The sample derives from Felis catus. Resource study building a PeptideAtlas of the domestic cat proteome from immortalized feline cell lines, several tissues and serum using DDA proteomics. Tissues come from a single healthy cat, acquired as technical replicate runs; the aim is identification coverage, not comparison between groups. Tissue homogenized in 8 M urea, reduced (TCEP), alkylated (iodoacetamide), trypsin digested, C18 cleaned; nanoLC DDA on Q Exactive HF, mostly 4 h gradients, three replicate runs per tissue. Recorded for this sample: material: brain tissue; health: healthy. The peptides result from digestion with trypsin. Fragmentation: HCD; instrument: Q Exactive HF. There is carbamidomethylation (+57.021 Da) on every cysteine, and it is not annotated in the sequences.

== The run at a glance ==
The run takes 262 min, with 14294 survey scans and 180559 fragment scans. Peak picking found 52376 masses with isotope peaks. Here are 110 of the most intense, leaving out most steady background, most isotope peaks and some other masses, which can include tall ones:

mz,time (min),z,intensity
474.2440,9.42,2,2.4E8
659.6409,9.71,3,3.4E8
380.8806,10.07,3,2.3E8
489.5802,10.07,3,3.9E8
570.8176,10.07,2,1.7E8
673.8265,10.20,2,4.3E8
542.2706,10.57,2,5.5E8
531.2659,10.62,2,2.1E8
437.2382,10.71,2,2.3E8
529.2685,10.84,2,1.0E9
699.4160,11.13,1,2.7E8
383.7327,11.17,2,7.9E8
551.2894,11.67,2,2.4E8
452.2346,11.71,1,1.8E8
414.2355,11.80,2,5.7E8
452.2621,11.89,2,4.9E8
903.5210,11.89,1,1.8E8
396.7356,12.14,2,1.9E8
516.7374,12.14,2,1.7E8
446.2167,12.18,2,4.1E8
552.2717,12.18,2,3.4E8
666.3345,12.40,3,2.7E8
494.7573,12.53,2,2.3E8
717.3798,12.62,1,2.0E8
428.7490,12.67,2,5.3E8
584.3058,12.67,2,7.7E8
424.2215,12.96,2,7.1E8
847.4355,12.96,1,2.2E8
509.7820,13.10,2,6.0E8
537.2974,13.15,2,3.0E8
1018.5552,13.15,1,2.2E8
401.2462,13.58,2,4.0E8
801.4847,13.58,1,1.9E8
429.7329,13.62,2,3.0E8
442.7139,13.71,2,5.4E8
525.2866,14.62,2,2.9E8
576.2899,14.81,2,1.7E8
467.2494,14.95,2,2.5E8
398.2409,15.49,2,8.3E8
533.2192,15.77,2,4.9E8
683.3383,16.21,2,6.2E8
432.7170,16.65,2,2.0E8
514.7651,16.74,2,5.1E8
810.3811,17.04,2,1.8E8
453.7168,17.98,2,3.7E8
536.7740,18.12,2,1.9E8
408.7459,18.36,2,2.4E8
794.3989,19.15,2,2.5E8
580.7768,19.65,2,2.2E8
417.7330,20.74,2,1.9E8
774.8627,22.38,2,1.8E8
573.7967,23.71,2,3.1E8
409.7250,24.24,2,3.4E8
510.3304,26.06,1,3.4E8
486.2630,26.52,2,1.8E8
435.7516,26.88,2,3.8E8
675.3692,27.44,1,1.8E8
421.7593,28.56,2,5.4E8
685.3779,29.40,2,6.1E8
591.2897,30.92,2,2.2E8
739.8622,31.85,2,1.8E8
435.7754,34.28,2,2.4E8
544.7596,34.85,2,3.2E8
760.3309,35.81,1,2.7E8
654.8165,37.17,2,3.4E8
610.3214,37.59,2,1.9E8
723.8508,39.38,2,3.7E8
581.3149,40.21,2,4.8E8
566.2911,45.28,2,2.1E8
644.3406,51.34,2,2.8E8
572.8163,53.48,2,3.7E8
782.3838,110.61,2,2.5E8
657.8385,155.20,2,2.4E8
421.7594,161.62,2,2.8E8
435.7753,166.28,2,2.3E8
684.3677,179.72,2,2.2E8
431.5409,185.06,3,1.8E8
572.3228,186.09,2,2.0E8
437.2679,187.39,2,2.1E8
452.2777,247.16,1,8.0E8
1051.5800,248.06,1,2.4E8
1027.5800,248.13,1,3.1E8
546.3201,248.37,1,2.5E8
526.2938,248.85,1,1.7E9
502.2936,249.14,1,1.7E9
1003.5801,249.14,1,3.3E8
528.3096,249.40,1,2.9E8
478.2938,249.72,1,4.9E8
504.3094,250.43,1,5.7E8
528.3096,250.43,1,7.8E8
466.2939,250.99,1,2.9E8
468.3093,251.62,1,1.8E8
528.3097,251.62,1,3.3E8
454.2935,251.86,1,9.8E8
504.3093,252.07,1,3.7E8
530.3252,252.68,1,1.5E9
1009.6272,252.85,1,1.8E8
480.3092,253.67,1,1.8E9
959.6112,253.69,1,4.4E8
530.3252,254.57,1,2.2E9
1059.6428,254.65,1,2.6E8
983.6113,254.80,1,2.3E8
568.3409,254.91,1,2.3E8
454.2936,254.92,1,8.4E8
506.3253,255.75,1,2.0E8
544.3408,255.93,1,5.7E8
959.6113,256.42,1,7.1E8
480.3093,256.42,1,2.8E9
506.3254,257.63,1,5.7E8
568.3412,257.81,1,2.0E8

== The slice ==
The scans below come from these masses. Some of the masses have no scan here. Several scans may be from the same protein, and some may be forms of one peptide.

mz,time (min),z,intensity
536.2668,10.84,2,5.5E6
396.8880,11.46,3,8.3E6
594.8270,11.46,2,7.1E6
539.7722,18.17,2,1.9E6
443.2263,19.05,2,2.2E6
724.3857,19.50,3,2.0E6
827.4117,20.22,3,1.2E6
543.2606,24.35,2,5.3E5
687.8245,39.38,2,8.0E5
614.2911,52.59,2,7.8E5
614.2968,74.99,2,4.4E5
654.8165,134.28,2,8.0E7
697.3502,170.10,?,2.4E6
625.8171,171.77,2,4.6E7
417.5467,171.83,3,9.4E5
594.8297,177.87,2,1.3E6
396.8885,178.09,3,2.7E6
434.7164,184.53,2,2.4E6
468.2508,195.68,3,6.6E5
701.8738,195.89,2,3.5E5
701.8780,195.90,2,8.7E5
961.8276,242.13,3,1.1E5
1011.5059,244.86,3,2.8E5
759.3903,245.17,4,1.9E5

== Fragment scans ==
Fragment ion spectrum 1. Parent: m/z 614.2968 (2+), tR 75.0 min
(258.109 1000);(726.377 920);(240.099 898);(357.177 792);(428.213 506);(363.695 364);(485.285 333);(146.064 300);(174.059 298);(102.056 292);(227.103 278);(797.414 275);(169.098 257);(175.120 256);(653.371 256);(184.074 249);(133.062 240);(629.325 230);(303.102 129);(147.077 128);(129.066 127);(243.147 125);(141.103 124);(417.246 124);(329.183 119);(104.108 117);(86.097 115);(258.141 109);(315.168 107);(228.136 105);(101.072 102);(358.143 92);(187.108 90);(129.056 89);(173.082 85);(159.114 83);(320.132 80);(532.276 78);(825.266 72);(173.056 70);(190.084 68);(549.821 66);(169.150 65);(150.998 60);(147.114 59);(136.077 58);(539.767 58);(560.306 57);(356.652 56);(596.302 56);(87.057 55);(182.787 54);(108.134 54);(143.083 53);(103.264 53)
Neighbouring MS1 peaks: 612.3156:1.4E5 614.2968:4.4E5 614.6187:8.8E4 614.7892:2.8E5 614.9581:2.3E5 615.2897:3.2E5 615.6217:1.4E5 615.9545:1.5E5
Proposed sequence: [Acetyl]-MEQAPPDLER
Confidence in the match: very strong, 99%
Not ruled out: none close
Annotation:
imm(L/I) 86.097
imm(Q) 101.072
imm(E) 102.056
a1 146.064
b1 174.059
y1 175.120
b2 303.102
y5^2 315.168
y6^2 363.695
y3 417.246
y4 532.276
y5 629.325
y6 726.377
y7 797.414

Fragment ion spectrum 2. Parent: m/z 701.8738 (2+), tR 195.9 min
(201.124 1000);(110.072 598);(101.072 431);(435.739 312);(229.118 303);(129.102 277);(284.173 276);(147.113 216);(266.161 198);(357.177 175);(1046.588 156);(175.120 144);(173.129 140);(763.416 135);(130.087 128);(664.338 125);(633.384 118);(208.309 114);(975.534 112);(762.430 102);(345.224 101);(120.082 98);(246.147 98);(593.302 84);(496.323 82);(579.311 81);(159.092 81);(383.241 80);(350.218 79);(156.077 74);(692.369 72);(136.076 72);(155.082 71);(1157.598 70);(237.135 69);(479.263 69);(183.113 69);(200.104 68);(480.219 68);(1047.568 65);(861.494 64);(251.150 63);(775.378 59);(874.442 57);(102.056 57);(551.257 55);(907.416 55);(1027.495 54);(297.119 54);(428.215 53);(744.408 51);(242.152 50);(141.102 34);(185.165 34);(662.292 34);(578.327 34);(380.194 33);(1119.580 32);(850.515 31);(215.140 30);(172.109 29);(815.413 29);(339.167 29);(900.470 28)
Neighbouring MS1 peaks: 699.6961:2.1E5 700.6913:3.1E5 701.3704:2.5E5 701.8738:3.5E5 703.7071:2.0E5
Proposed sequence: DLQANVEHLVHK
Confidence in the match: very strong, 99%
Not ruled out: none close
Annotation:
imm(Q) 101.072
imm(E) 102.056
imm(H) 110.072
y1-H2O 129.102
y1-NH3 130.087
y1 147.113
int QA-CO 172.109
int QA 200.104
a2 201.124
b2 229.118
int VH 237.135
int LQ 242.152
int HL 251.150
y2-H2O 266.161
y2 284.173
b3-H2O 339.167
int HLV 350.218
b3 357.177
int EHL 380.194
y3 383.241
b4 428.215
y8-H2O^2 479.263
int NVEH 480.219
y4 496.323
y10-NH3^2 579.311
y5 633.384
y6-H2O 744.408
y6 762.430
y7 861.494
b8 907.416
y8 975.534
y9 1046.588
b10 1119.580
y10-NH3 1157.598

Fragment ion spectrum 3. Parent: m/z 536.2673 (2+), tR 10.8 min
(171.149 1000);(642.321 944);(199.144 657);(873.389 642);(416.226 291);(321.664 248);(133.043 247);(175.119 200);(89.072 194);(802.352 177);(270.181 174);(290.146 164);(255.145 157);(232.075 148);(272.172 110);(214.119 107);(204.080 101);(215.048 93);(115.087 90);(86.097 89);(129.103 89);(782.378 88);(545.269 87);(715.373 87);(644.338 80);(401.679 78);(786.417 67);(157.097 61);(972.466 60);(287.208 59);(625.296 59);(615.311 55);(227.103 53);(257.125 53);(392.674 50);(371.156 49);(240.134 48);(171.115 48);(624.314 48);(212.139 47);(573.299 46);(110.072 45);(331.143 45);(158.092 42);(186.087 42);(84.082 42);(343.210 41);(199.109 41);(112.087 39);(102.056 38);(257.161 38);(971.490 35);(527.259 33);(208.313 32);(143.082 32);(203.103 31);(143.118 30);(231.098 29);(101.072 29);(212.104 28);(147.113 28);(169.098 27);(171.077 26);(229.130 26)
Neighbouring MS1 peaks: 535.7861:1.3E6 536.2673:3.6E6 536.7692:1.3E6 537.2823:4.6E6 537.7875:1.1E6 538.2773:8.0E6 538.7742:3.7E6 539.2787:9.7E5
Proposed sequence: VVACPEGSPR
Confidence in the match: very strong, 99%
Not ruled out: none close
Annotation:
imm(E) 102.056
imm(R-NH3) 112.087
imm(C(cam)) 133.043
int VA-CO 143.118
y1-NH3 158.092
int VA 171.115
a2 171.149
y1 175.119
int PE-CO 199.109
b2 199.144
int AC-CO 204.080
int PE 227.103
int AC 232.075
y2-NH3 255.145
b3 270.181
y2 272.172
y6^2 321.664
int VAC 331.143
int PEGS 371.156
y7-H2O^2 392.674
y7^2 401.679
y4 416.226
b5 527.259
y5 545.269
y6-H2O 624.314
y6-NH3 625.296
y6 642.321
y7 802.352
y8 873.389
y9 972.466

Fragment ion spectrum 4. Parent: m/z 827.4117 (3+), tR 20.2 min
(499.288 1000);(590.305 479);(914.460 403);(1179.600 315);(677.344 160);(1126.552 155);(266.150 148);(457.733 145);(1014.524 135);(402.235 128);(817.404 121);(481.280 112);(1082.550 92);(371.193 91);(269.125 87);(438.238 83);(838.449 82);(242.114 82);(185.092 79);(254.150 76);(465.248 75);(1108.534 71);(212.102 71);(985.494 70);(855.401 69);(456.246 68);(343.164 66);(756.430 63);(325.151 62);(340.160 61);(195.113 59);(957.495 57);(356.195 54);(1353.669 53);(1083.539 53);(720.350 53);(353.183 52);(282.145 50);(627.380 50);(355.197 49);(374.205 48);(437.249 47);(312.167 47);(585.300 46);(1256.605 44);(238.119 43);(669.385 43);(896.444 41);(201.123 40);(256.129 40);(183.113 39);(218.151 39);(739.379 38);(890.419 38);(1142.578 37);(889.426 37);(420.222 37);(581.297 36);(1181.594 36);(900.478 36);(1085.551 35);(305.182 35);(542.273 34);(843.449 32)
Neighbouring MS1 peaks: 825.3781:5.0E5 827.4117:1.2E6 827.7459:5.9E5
Proposed sequence: KTGSPGGPGVGSGSPGGGAGGGSSGLPPSAK selected as M+1
Confidence in the match: very strong, 99%
Not ruled out: none close
Annotation:
int SP 185.092
int PP 195.113
y2-NH3 201.123
int PGG 212.102
y2 218.151
int GSP 242.114
int PGV 254.150
b6-NH3^2 256.129
int GGPG 269.125
int PPS 282.145
y3 305.182
int PGGGA 340.160
int TGSP 343.164
int PPSA 353.183
int SGLP 355.197
b4-H2O 356.195
b4 374.205
y4 402.235
int PGGPGV 465.248
y5-H2O 481.280
y5 499.288
b7 585.300
y7 669.385
y17^2 677.344
b9 739.379
y8 756.430
b10 838.449
y9 843.449
y23-H2O^2 890.419
y10 900.478
y11 957.495
y12 1014.524
y13 1085.551
b14-H2O 1108.534
b14 1126.552
y14 1142.578
y15-H2O 1181.594
y16 1256.605
y17 1353.669

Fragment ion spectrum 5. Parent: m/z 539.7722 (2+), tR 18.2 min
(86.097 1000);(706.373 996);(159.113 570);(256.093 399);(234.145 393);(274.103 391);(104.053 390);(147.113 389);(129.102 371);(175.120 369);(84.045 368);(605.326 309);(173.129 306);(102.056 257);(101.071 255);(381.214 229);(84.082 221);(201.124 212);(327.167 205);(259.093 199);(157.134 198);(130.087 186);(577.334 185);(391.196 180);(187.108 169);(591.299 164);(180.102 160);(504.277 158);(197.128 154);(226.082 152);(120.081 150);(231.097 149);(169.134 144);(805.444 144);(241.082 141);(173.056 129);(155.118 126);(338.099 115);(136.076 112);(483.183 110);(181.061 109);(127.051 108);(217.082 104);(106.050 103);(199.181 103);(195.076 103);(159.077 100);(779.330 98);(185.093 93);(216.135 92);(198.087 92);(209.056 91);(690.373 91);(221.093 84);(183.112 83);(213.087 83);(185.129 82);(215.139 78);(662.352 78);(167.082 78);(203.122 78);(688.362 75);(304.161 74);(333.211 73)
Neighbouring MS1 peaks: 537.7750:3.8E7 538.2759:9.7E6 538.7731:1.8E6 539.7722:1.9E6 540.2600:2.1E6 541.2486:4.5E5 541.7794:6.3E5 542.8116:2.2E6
Proposed sequence: GDTVTTLSER
Confidence in the match: very strong, 99%
Not ruled out: none close
Annotation:
imm(E-H2O) 84.045
imm(L/I) 86.097
imm(E) 102.056
b2 173.056
y1 175.120
b3-H2O 256.093
b3 274.103
y2 304.161
y3 391.196
y4 504.277
y5 605.326
b7 688.362
y6 706.373
y7 805.444

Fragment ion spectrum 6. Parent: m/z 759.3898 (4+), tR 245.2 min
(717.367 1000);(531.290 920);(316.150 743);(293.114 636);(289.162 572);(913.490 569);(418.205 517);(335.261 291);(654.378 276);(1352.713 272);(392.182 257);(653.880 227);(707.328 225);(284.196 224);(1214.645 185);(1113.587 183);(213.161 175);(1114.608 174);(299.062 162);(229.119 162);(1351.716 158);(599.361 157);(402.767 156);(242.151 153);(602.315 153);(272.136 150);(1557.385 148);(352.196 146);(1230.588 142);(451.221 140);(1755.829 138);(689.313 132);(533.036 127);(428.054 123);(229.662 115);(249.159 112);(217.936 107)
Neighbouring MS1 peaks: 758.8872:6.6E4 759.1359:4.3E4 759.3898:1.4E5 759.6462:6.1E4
Proposed sequence: SDLYEVIQSTFDGLLHTSLPVWLENR selected as M+2
Confidence in the match: moderate, 80%
Not ruled out: SDLYEVIQ[Deamidated]STFDGLLHTSLPVWLENR selected as M+1 [very weak, 10%]
The extra dalton could be deamidation or an isotope peak.
Annotation for the leading candidate:
int VI 213.161
int DL 229.119
int IQ 242.151
y2-NH3 272.136
int GLL 284.196
y2 289.162
int YE 293.114
b3 316.150
int LHT 352.196
int DLY 392.182
y3 418.205
y4 531.290
b6-H2O 689.313
b6 707.328
y5 717.367
y7 913.490
y10 1214.645
y11 1351.716
y11 13C 1352.713

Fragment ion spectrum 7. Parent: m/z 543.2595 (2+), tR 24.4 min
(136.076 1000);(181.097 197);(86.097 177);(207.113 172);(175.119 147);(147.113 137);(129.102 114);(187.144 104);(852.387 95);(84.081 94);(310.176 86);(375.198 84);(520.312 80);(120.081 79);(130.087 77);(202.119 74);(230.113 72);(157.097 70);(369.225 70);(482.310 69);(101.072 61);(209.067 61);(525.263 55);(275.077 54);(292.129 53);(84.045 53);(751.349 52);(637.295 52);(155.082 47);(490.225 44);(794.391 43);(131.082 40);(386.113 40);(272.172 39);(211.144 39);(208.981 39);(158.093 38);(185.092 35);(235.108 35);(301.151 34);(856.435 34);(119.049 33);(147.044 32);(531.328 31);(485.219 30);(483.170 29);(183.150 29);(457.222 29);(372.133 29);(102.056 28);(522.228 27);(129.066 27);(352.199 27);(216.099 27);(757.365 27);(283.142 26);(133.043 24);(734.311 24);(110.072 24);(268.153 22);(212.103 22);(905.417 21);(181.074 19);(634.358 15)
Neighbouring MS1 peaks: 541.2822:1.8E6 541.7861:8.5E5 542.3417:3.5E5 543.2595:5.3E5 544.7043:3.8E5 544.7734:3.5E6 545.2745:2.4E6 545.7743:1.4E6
Proposed sequence: YQCNPLYK
Confidence in the match: very strong, 99%
Not ruled out: none close
Annotation:
imm(Q-NH3) 84.045
imm(K-NH3) 84.081
imm(L/I) 86.097
imm(Q) 101.072
y1-H2O 129.102
y1-NH3 130.087
imm(C(cam)) 133.043
imm(Y) 136.076
y1 147.113
b2 292.129
y2 310.176
int CNP 372.133
int CNPL 485.219
y4 520.312
y5 634.358
y6 794.391
y7-NH3 905.417

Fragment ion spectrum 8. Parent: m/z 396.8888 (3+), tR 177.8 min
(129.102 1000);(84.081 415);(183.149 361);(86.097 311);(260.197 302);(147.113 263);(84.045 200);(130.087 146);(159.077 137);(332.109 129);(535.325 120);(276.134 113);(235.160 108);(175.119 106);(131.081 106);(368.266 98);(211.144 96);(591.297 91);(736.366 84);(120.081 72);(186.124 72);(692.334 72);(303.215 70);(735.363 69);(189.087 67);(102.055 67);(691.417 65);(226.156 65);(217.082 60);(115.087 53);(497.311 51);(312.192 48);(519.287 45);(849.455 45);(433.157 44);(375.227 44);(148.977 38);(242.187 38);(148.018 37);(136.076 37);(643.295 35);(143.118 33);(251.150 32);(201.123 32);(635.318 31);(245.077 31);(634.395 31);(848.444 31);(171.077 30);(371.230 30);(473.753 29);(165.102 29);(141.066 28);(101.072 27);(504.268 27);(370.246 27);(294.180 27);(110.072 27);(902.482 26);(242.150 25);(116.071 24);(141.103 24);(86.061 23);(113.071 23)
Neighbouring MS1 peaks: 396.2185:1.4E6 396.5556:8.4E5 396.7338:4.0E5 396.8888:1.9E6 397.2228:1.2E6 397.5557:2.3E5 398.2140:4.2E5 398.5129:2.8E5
Proposed sequence: TGKPITSEDIK
Confidence in the match: very strong, 99%
Not ruled out: none close
Annotation:
imm(E-H2O) 84.045
imm(K-NH3) 84.081
imm(L/I) 86.097
imm(E) 102.055
y1-H2O 129.102
y1-NH3 130.087
a2 131.081
b2-H2O 141.066
y1 147.113
b2 159.077
y2-H2O 242.187
y2 260.197
int PIT-H2O 294.180
int PIT 312.192
int SED 332.109
y3 375.227
int TSED 433.157
b5 497.311
y4 504.268
y5 591.297
int PITSED 643.295
y8 902.482

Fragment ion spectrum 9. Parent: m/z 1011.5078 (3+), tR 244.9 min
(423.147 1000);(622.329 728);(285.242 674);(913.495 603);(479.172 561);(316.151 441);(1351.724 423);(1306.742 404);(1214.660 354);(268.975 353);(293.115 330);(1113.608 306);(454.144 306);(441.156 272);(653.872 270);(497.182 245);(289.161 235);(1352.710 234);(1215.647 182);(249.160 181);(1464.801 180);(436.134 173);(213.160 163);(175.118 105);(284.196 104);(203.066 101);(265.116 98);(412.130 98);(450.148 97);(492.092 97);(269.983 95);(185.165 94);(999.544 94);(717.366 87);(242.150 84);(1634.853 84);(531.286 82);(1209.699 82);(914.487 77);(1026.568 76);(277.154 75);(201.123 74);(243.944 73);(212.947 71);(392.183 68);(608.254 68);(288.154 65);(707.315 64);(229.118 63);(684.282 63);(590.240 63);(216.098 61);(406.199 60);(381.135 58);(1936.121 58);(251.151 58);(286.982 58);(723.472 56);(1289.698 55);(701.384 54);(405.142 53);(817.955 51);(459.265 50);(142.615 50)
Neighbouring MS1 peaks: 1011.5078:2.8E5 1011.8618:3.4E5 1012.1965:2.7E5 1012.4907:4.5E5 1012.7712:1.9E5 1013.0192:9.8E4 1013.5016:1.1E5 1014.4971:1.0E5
Proposed sequence: SDLYEVIQSTFDGLLHTSLPVWLENR
Confidence in the match: very strong, 99%
Not ruled out: none close
Annotation:
y1 175.118
b2 203.066
int GLL 284.196
a3 288.154
y2 289.161
b3 316.151
int DLY 392.183
int LYE 406.199
y4 531.286
b5-H2O 590.240
b5 608.254
b6 707.315
y5 717.366
y14^2 817.955
y7 913.495
y17^2 999.544
y8 1026.568
y9 1113.608
y10 1214.660
y11 1351.724
y12 1464.801

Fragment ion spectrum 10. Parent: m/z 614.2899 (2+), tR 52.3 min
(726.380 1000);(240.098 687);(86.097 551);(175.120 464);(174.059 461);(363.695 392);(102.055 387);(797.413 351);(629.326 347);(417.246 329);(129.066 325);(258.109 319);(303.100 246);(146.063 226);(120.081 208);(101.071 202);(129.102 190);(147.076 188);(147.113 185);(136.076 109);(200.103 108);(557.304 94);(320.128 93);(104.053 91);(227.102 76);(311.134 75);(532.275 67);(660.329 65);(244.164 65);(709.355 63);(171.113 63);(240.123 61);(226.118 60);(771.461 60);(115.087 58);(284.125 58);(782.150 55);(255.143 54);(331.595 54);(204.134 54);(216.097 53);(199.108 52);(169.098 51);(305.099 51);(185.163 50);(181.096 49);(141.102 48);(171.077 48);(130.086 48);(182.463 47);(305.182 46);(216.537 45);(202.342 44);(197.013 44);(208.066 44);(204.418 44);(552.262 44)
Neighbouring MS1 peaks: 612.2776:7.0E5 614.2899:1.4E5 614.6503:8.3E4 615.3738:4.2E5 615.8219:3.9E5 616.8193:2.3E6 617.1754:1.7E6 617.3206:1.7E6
Same precursor as scan 1, but 23 min earlier. Shared peaks include scan 1's b2, y1, y3, y4, y5, y6, y6^2 and y7.
Proposed sequence: [Acetyl]-MEQAPPDLER
Confidence in the match: very strong, 99%
Not ruled out: none close
Annotation:
imm(L/I) 86.097
imm(Q) 101.071
imm(E) 102.055
imm(M) 104.053
int AP-CO 141.102
a1 146.063
int AP 169.098
b1 174.059
y1 175.120
int QA 200.103
int EQ-H2O 240.098
int EQ 258.109
b2 303.100
y6^2 363.695
y3 417.246
y4 532.275
y5 629.326
y6-NH3 709.355
y6 726.380
y7 797.413

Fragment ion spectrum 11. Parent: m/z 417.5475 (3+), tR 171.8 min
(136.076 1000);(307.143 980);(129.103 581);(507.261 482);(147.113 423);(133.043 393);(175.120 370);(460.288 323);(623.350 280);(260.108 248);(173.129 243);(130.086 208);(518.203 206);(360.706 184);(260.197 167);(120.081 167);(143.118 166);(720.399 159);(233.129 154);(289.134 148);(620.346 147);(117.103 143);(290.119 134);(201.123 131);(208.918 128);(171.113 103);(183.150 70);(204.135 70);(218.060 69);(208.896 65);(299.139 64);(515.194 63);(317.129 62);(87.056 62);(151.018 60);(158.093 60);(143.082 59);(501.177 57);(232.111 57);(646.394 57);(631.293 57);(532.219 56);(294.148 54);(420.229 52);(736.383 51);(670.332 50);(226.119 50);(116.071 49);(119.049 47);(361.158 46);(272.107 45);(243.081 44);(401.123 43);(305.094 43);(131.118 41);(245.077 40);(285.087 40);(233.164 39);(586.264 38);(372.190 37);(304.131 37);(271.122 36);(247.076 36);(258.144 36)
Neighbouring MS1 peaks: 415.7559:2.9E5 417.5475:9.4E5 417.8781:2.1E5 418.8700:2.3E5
Proposed sequence: VCGSNLLSICK
Confidence in the match: very strong, 99%
Not ruled out: none close
Annotation:
imm(N) 87.056
y1-H2O 129.103
y1-NH3 130.086
imm(C(cam)) 133.043
y1 147.113
a2 232.111
b2 260.108
a3 289.134
y2-NH3 290.119
int CGS 305.094
y2 307.143
b3 317.129
int SIC 361.158
int GSNL 372.190
y3 420.229
b5-NH3 501.177
y4 507.261
b5 518.203
y5 620.346
b6 631.293

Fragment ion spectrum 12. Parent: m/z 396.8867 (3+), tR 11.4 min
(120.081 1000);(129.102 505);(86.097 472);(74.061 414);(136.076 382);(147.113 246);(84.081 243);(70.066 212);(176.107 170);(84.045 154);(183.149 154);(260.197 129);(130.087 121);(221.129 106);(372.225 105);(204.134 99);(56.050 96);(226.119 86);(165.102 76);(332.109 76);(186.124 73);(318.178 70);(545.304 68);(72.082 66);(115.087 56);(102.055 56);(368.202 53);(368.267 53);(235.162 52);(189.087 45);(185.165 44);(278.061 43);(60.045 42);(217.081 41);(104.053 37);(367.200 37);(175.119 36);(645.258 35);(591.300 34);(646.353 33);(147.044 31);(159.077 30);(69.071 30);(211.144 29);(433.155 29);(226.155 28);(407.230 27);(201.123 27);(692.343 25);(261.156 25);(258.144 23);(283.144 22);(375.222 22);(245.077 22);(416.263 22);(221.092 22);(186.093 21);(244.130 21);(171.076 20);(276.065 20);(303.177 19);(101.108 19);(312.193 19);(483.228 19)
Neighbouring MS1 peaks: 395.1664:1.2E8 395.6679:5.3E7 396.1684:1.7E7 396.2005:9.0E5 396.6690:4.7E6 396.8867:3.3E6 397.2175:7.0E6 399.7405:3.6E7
Same precursor as scan 8, but 166 min earlier. The peaks in common include scan 8's b2, y1, y2, y3 and y5.
Proposed sequence: TGKPITSEDIK
Confidence in the match: very strong, 99%
Not ruled out: none close
Annotation:
imm(S) 60.045
imm(P) 70.066
y1^2 74.061
imm(E-H2O) 84.045
imm(K-NH3) 84.081
imm(L/I) 86.097
imm(K) 101.108
imm(E) 102.055
y1-H2O 129.102
y1-NH3 130.087
y1 147.113
b2 159.077
y2 260.197
int PIT 312.193
int SED 332.109
b4-NH3 367.200
y3 375.222
int TSED 433.155
y5 591.300
y6 692.343

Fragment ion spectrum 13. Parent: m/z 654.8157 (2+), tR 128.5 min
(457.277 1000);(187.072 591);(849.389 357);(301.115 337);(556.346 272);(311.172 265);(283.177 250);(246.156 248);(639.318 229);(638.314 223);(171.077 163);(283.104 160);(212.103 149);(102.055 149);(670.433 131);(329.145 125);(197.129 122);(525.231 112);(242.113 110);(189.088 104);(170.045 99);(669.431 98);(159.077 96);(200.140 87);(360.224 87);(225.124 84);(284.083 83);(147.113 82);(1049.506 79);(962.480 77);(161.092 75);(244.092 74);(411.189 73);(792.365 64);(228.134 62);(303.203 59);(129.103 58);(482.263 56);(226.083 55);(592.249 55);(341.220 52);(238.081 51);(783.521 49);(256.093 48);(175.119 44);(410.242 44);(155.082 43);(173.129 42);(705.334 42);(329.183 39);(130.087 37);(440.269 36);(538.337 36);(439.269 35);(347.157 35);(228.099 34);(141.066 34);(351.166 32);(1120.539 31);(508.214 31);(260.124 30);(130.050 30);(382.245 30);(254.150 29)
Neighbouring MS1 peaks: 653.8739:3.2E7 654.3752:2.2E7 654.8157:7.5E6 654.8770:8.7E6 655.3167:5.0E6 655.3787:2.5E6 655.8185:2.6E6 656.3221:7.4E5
Proposed sequence: TSASIGSLCADAR
Confidence in the match: very strong, 99%
Not ruled out: none close
Annotation:
a2 161.092
b2-H2O 171.077
y1 175.119
b2 189.088
b3-H2O 242.113
y2 246.156
b3 260.124
b4-H2O 329.145
int ASIG 329.183
b4 347.157
y5 592.249
y6 705.334
y7 792.365
y8 849.389
y9 962.480
y10 1049.506
y11 1120.539

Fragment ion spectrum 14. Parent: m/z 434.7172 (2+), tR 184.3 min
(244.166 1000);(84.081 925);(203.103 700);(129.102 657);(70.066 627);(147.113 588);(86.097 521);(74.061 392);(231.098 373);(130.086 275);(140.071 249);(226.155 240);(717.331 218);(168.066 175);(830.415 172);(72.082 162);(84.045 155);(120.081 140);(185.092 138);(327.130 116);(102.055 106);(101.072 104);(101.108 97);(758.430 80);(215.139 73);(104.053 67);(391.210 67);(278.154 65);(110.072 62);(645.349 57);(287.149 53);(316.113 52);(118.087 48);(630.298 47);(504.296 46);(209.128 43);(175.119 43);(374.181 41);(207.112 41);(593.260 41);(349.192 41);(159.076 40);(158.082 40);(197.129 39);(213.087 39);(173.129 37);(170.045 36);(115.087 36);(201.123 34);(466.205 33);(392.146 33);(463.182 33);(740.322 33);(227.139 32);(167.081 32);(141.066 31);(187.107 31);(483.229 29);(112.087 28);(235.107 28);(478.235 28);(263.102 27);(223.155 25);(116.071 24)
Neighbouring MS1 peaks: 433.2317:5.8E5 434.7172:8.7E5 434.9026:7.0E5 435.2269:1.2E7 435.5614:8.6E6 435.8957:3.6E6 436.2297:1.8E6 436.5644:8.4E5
Proposed sequence: KFDEAMK
Confidence in the match: strong, 90%
Not ruled out: none close
Annotation:
imm(E-H2O) 84.045
imm(K-NH3) 84.081
a1 101.108
imm(E) 102.055
imm(M) 104.053
imm(F) 120.081
y1-H2O 129.102
y1-NH3 130.086
y1 147.113
y2 278.154
y3 349.192
y4 478.235
y5 593.260
y6 740.322

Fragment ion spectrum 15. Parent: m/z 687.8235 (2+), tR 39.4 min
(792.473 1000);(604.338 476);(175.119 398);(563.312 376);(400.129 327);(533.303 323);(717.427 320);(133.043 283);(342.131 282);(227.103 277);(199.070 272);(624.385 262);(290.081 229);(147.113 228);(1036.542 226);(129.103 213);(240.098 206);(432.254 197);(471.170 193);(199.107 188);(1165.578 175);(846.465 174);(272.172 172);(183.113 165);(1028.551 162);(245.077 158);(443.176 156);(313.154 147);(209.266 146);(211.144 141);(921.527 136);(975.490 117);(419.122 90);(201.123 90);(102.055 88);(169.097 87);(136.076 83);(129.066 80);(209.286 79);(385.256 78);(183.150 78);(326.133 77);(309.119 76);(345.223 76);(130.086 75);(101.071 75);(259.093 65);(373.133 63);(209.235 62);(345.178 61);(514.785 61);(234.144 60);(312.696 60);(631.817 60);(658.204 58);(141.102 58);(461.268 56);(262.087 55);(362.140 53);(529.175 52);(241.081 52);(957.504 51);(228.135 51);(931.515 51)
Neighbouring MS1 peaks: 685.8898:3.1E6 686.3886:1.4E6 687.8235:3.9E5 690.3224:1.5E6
Proposed sequence: [Gln->pyro-Glu]-QQCEELATGTVR
Confidence in the match: very strong, 99%
Not ruled out: none close
Annotation:
imm(Q) 101.071
imm(E) 102.055
imm(C(cam)) 133.043
y1 175.119
b2 240.098
b3 400.129
int CEE 419.122
y4 432.254
b4 529.175
y5 533.303
y6 604.338
b5 658.204
y7 717.427
y8 846.465
y9-H2O 957.504
Looks chimeric with: LPEDEPAPAAPLR/2 at m/z 688.36, with b2 211.144, y3 385.256, y6 624.385, y8 792.473, y10 1036.542, y11 1165.578

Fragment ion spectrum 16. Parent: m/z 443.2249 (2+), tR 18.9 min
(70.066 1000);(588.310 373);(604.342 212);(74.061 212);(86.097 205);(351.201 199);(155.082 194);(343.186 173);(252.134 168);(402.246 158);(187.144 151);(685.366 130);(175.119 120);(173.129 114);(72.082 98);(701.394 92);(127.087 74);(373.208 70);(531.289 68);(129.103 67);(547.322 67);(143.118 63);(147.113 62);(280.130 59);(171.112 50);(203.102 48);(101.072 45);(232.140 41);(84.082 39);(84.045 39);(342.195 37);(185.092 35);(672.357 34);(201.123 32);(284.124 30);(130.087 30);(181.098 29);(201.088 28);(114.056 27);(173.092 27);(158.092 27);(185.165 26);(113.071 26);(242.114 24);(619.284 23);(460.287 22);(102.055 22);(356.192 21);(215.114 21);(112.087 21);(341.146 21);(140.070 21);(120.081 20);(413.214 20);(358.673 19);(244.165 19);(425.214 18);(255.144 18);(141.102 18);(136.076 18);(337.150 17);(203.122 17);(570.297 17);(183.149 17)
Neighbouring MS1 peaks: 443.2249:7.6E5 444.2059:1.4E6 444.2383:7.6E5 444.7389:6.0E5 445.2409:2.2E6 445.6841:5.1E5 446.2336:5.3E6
Proposed sequence: [Acetyl]-GTPGEGLGR
Confidence in the match: very strong, 99%
Not ruled out: none close
Annotation:
imm(P) 70.066
imm(T) 74.061
imm(E-H2O) 84.045
imm(L/I) 86.097
imm(E) 102.055
imm(R-NH3) 112.087
int PG-CO 127.087
int GL-CO 143.118
int PG 155.082
y1-NH3 158.092
int GL 171.112
a2 173.092
y1 175.119
b2 201.088
y2-NH3 215.114
y2 232.140
b3-H2O 280.130
int PGE 284.124
b4-H2O 337.150
int PGEG 341.146
y7^2 343.186
y4 402.246
y5 531.289
y6-H2O 570.297
y6 588.310
y7 685.366

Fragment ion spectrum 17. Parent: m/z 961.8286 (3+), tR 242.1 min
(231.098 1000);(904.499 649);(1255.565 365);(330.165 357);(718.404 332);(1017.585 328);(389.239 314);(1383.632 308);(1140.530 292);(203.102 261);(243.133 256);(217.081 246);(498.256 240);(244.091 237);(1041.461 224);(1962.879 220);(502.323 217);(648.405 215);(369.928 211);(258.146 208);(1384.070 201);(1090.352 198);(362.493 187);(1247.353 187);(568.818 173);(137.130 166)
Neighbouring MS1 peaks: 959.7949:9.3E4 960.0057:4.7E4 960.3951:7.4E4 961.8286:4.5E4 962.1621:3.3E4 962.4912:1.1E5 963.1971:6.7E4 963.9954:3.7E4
Proposed sequence: TEATAALHDMVDQLEQILSVSELLEK
Confidence in the match: strong, 90%
Not ruled out: none close
Annotation:
a2 203.102
int SE 217.081
b2 231.098
int LE 243.133
int DQ 244.091
y2-H2O 258.146
int SEL 330.165
y3 389.239
y4 502.323
y6 718.404
y8 904.499
y9 1017.585
b10 1041.461
b11 1140.530
b12 1255.565
b13 1383.632

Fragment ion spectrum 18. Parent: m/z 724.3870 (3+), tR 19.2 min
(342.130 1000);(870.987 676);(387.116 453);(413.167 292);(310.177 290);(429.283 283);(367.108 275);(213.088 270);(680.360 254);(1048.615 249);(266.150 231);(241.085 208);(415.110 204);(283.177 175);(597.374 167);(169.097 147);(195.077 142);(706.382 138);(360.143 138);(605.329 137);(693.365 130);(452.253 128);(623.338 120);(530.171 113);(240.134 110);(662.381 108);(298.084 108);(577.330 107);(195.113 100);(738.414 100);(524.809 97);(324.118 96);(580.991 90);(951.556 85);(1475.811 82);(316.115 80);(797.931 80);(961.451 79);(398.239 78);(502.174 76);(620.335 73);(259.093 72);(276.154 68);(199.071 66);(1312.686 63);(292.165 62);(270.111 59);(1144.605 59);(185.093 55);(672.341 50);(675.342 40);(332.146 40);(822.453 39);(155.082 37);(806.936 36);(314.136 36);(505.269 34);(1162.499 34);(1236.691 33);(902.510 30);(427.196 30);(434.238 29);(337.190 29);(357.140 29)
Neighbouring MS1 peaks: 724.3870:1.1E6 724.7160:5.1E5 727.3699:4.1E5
Proposed sequence: [Acetyl]-SETAPPAPAASTPPEKPAPGKK
Confidence in the match: strong, 90%
Not ruled out: none close
Annotation:
int PG 155.082
int AP 169.097
int PP 195.113
int APA 240.134
b2-H2O 241.085
b2 259.093
int APP 266.150
int PGK 283.177
a3 332.146
b3-H2O 342.130
b3 360.143
b4-H2O 413.167
y4 429.283
int PPAPA 434.238
int PPEK 452.253
y10^2 524.809
y6 597.374
int PPEKPA 620.335
y15^2 738.414
y17^2 822.453
y18^2 870.987
y9 951.556
y10 1048.615
y12 1236.691
y15 1475.811

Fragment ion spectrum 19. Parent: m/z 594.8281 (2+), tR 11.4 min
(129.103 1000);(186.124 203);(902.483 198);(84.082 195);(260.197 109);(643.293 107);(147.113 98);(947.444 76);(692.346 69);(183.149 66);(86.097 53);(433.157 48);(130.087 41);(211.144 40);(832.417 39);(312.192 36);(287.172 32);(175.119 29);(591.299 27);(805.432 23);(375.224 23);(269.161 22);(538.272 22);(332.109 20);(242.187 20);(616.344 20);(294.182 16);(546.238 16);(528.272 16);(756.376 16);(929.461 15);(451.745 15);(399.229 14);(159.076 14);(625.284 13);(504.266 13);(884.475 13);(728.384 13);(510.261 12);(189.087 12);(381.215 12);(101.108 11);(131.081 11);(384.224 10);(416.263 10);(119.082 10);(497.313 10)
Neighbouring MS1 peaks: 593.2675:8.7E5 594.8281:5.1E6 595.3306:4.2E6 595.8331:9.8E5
Same neutral mass as scan 8, in a different charge state, but 166 min earlier. Shared peaks include scan 8's b2, b5, y1, y2, y3, y4, y5 and y8.
Proposed sequence: TGKPITSEDIK
Confidence in the match: very strong, 99%
Not ruled out: none close
Annotation:
imm(K-NH3) 84.082
imm(L/I) 86.097
imm(K) 101.108
y1-H2O 129.103
y1-NH3 130.087
a2 131.081
y1 147.113
b2 159.076
y2-H2O 242.187
y2 260.197
b3-H2O 269.161
b3 287.172
int PIT-H2O 294.182
int PIT 312.192
int SED 332.109
y3 375.224
b4 384.224
int TSED 433.157
y8^2 451.745
b5 497.313
y4 504.266
y5 591.299
int PITSED 643.293
y6 692.346
y7 805.432
y8-H2O 884.475
y8 902.483
b9 929.461

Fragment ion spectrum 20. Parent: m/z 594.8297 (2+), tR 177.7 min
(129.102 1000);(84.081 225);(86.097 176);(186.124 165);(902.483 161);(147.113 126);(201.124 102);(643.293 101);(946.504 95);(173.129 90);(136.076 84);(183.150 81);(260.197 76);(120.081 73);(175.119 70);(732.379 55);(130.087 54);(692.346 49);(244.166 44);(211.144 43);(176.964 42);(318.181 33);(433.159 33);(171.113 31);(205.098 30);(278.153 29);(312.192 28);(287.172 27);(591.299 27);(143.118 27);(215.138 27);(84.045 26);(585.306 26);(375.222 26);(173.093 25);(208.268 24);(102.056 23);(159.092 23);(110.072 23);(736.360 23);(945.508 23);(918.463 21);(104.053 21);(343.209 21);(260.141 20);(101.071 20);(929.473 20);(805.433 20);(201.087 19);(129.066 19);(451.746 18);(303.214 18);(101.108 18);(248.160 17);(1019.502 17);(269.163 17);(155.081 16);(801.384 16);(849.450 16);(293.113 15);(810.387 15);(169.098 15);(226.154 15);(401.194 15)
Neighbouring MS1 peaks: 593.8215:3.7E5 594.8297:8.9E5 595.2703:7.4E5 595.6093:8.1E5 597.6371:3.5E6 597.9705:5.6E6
Same neutral mass as scan 8, in a different charge state and at about the same time. The peaks in common include that scan's y1, y2, y3, y5 and y8.
Proposed sequence: TGKPITSEDIK
Confidence in the match: very strong, 99%
Not ruled out: none close
Annotation:
imm(E-H2O) 84.045
imm(K-NH3) 84.081
imm(L/I) 86.097
imm(K) 101.108
imm(E) 102.056
y1-H2O 129.102
y1-NH3 130.087
y1 147.113
y2 260.197
b3-H2O 269.163
b3 287.172
int PIT 312.192
y3 375.222
int TSED 433.159
y8^2 451.746
y5 591.299
int PITSED 643.293
y6 692.346
y7 805.433
y8 902.483

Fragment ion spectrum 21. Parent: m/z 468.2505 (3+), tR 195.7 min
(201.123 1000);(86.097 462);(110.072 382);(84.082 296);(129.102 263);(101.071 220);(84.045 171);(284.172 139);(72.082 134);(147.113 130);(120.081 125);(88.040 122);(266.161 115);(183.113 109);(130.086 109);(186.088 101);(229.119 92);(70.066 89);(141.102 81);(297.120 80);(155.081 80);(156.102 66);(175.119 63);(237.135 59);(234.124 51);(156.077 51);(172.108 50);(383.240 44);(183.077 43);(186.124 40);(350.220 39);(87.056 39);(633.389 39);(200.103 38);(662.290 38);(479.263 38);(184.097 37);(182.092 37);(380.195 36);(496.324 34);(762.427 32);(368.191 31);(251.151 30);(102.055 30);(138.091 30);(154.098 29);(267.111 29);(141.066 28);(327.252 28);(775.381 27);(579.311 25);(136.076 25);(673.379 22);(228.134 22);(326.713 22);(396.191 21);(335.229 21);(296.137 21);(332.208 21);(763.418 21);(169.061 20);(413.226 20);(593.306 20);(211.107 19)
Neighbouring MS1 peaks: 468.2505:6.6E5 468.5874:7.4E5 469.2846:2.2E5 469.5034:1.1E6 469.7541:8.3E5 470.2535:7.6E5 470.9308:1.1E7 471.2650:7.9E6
The same neutral mass as scan 2, at another charge and at about the same time. The peaks in common include that scan's b2, y1, y2, y3, y4, y5 and y6.
Proposed sequence: DLQANVEHLVHK
Confidence in the match: very strong, 99%
Not ruled out: none close
Annotation:
imm(V) 72.082
imm(E-H2O) 84.045
imm(K-NH3) 84.082
imm(L/I) 86.097
imm(N) 87.056
a1 88.040
imm(Q) 101.071
imm(E) 102.055
imm(H) 110.072
y1-H2O 129.102
y1-NH3 130.086
y1 147.113
int QA-CO 172.108
int AN 186.088
int QA 200.103
a2 201.123
b2-H2O 211.107
b2 229.119
int VH 237.135
int HL 251.151
y2-H2O 266.161
int EH 267.111
y2 284.172
int HLV 350.220
int EHL 380.195
y3 383.240
y8-H2O^2 479.263
y4 496.324
y10-NH3^2 579.311
y5 633.389
y6 762.427

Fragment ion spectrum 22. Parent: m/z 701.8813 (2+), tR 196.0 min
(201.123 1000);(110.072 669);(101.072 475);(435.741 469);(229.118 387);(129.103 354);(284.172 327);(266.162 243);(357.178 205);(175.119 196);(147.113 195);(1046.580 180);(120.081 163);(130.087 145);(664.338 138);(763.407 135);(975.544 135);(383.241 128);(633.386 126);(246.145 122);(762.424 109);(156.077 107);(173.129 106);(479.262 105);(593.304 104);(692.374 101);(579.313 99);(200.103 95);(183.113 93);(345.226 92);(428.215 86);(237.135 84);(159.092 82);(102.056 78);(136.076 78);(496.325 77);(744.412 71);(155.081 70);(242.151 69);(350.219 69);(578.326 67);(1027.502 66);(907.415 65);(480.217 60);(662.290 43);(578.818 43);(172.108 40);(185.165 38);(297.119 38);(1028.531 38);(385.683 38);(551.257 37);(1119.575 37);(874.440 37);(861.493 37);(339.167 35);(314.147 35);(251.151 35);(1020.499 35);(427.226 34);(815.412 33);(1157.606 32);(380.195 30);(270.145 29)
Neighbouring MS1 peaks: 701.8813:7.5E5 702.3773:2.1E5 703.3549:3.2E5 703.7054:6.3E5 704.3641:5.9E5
Same precursor as scan 2 and at about the same time. Shared peaks include that scan's y2, y3, y4, y5, y6, y7, y8 and y9.
Proposed sequence: DLQANVEHLVHK
Confidence in the match: very strong, 99%
Not ruled out: none close
Annotation:
imm(Q) 101.072
imm(E) 102.056
imm(H) 110.072
y1-H2O 129.103
y1-NH3 130.087
y1 147.113
int QA-CO 172.108
int QA 200.103
a2 201.123
b2 229.118
int VH 237.135
int LQ 242.151
int HL 251.151
y2-H2O 266.162
y2 284.172
int QAN 314.147
b3-H2O 339.167
int HLV 350.219
b3 357.178
int EHL 380.195
y3 383.241
b4 428.215
y8-H2O^2 479.262
int NVEH 480.217
y4 496.325
y10-H2O^2 578.818
y10-NH3^2 579.313
y5 633.386
y6-H2O 744.412
y6 762.424
y7 861.493
b8 907.415
y8 975.544
b9 1020.499
y9 1046.580
b10 1119.575
y10-NH3 1157.606

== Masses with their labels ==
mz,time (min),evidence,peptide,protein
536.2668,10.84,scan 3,VVACPEGSPR,GART
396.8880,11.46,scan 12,TGKPITSEDIK,PFKM
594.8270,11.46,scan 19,TGKPITSEDIK,PFKM
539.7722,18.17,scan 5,GDTVTTLSER,GART
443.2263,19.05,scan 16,[Acetyl]-GTPGEGLGR,DDAH2
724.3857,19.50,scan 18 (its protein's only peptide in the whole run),[Acetyl]-SETAPPAPAASTPPEKPAPGKK,H1-1 (rests on one peptide)
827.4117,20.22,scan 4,KTGSPGGPGVGSGSPGGGAGGGSSGLPPSAK selected as M+1,DYNC1LI1
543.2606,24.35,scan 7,YQCNPLYK,Haptoglobin (E3UTY9)
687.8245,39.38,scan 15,[Gln->pyro-Glu]-QQCEELATGTVR,SNX4
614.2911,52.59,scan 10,[Acetyl]-MEQAPPDLER,SNX4
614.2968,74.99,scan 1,[Acetyl]-MEQAPPDLER,SNX4
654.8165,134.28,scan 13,TSASIGSLCADAR,PLP1
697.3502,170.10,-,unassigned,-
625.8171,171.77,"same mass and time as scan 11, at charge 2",VCGSNLLSICK,PLP1
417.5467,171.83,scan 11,VCGSNLLSICK,PLP1
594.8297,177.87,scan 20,TGKPITSEDIK,PFKM
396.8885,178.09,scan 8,TGKPITSEDIK,PFKM
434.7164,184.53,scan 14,KFDEAMK,PFKM
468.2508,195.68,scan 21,DLQANVEHLVHK,PFKM
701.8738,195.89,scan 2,DLQANVEHLVHK,PFKM
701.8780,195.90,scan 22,DLQANVEHLVHK,PFKM
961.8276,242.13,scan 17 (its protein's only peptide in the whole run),TEATAALHDMVDQLEQILSVSELLEK,NBAS (rests on one peptide)
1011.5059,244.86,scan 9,SDLYEVIQSTFDGLLHTSLPVWLENR,GART
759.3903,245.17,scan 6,SDLYEVIQSTFDGLLHTSLPVWLENR selected as M+2 (uncertain),GART

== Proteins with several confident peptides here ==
- Scans 1, 10 and 15: 2 peptides of PX domain-containing protein (SNX4, A0ABI7X5T3). These scans cover residues 1-10 and 349-360 of its 459 residues.
- Scans 2, 8, 12, 14, 19, 20, 21 and 22: 3 peptides of ATP-dependent 6-phosphofructokinase (PFKM, A0ABI8AH60). These scans cover residues 347-357, 443-449 and 683-694 of its 859 residues.
- Scans 3, 5, 6 and 9: 3 peptides of Trifunctional purine biosynthetic protein adenosine-3 (GART, A0ABI7YY15). These scans cover residues 307-332, 766-775 and 966-975 of its 1009 residues.
- Scans 11 and 13: 2 peptides of Myelin proteolipid protein (PLP1, A0ABI7Z0I9). These scans cover residues 269-281 and 295-305 of its 370 residues.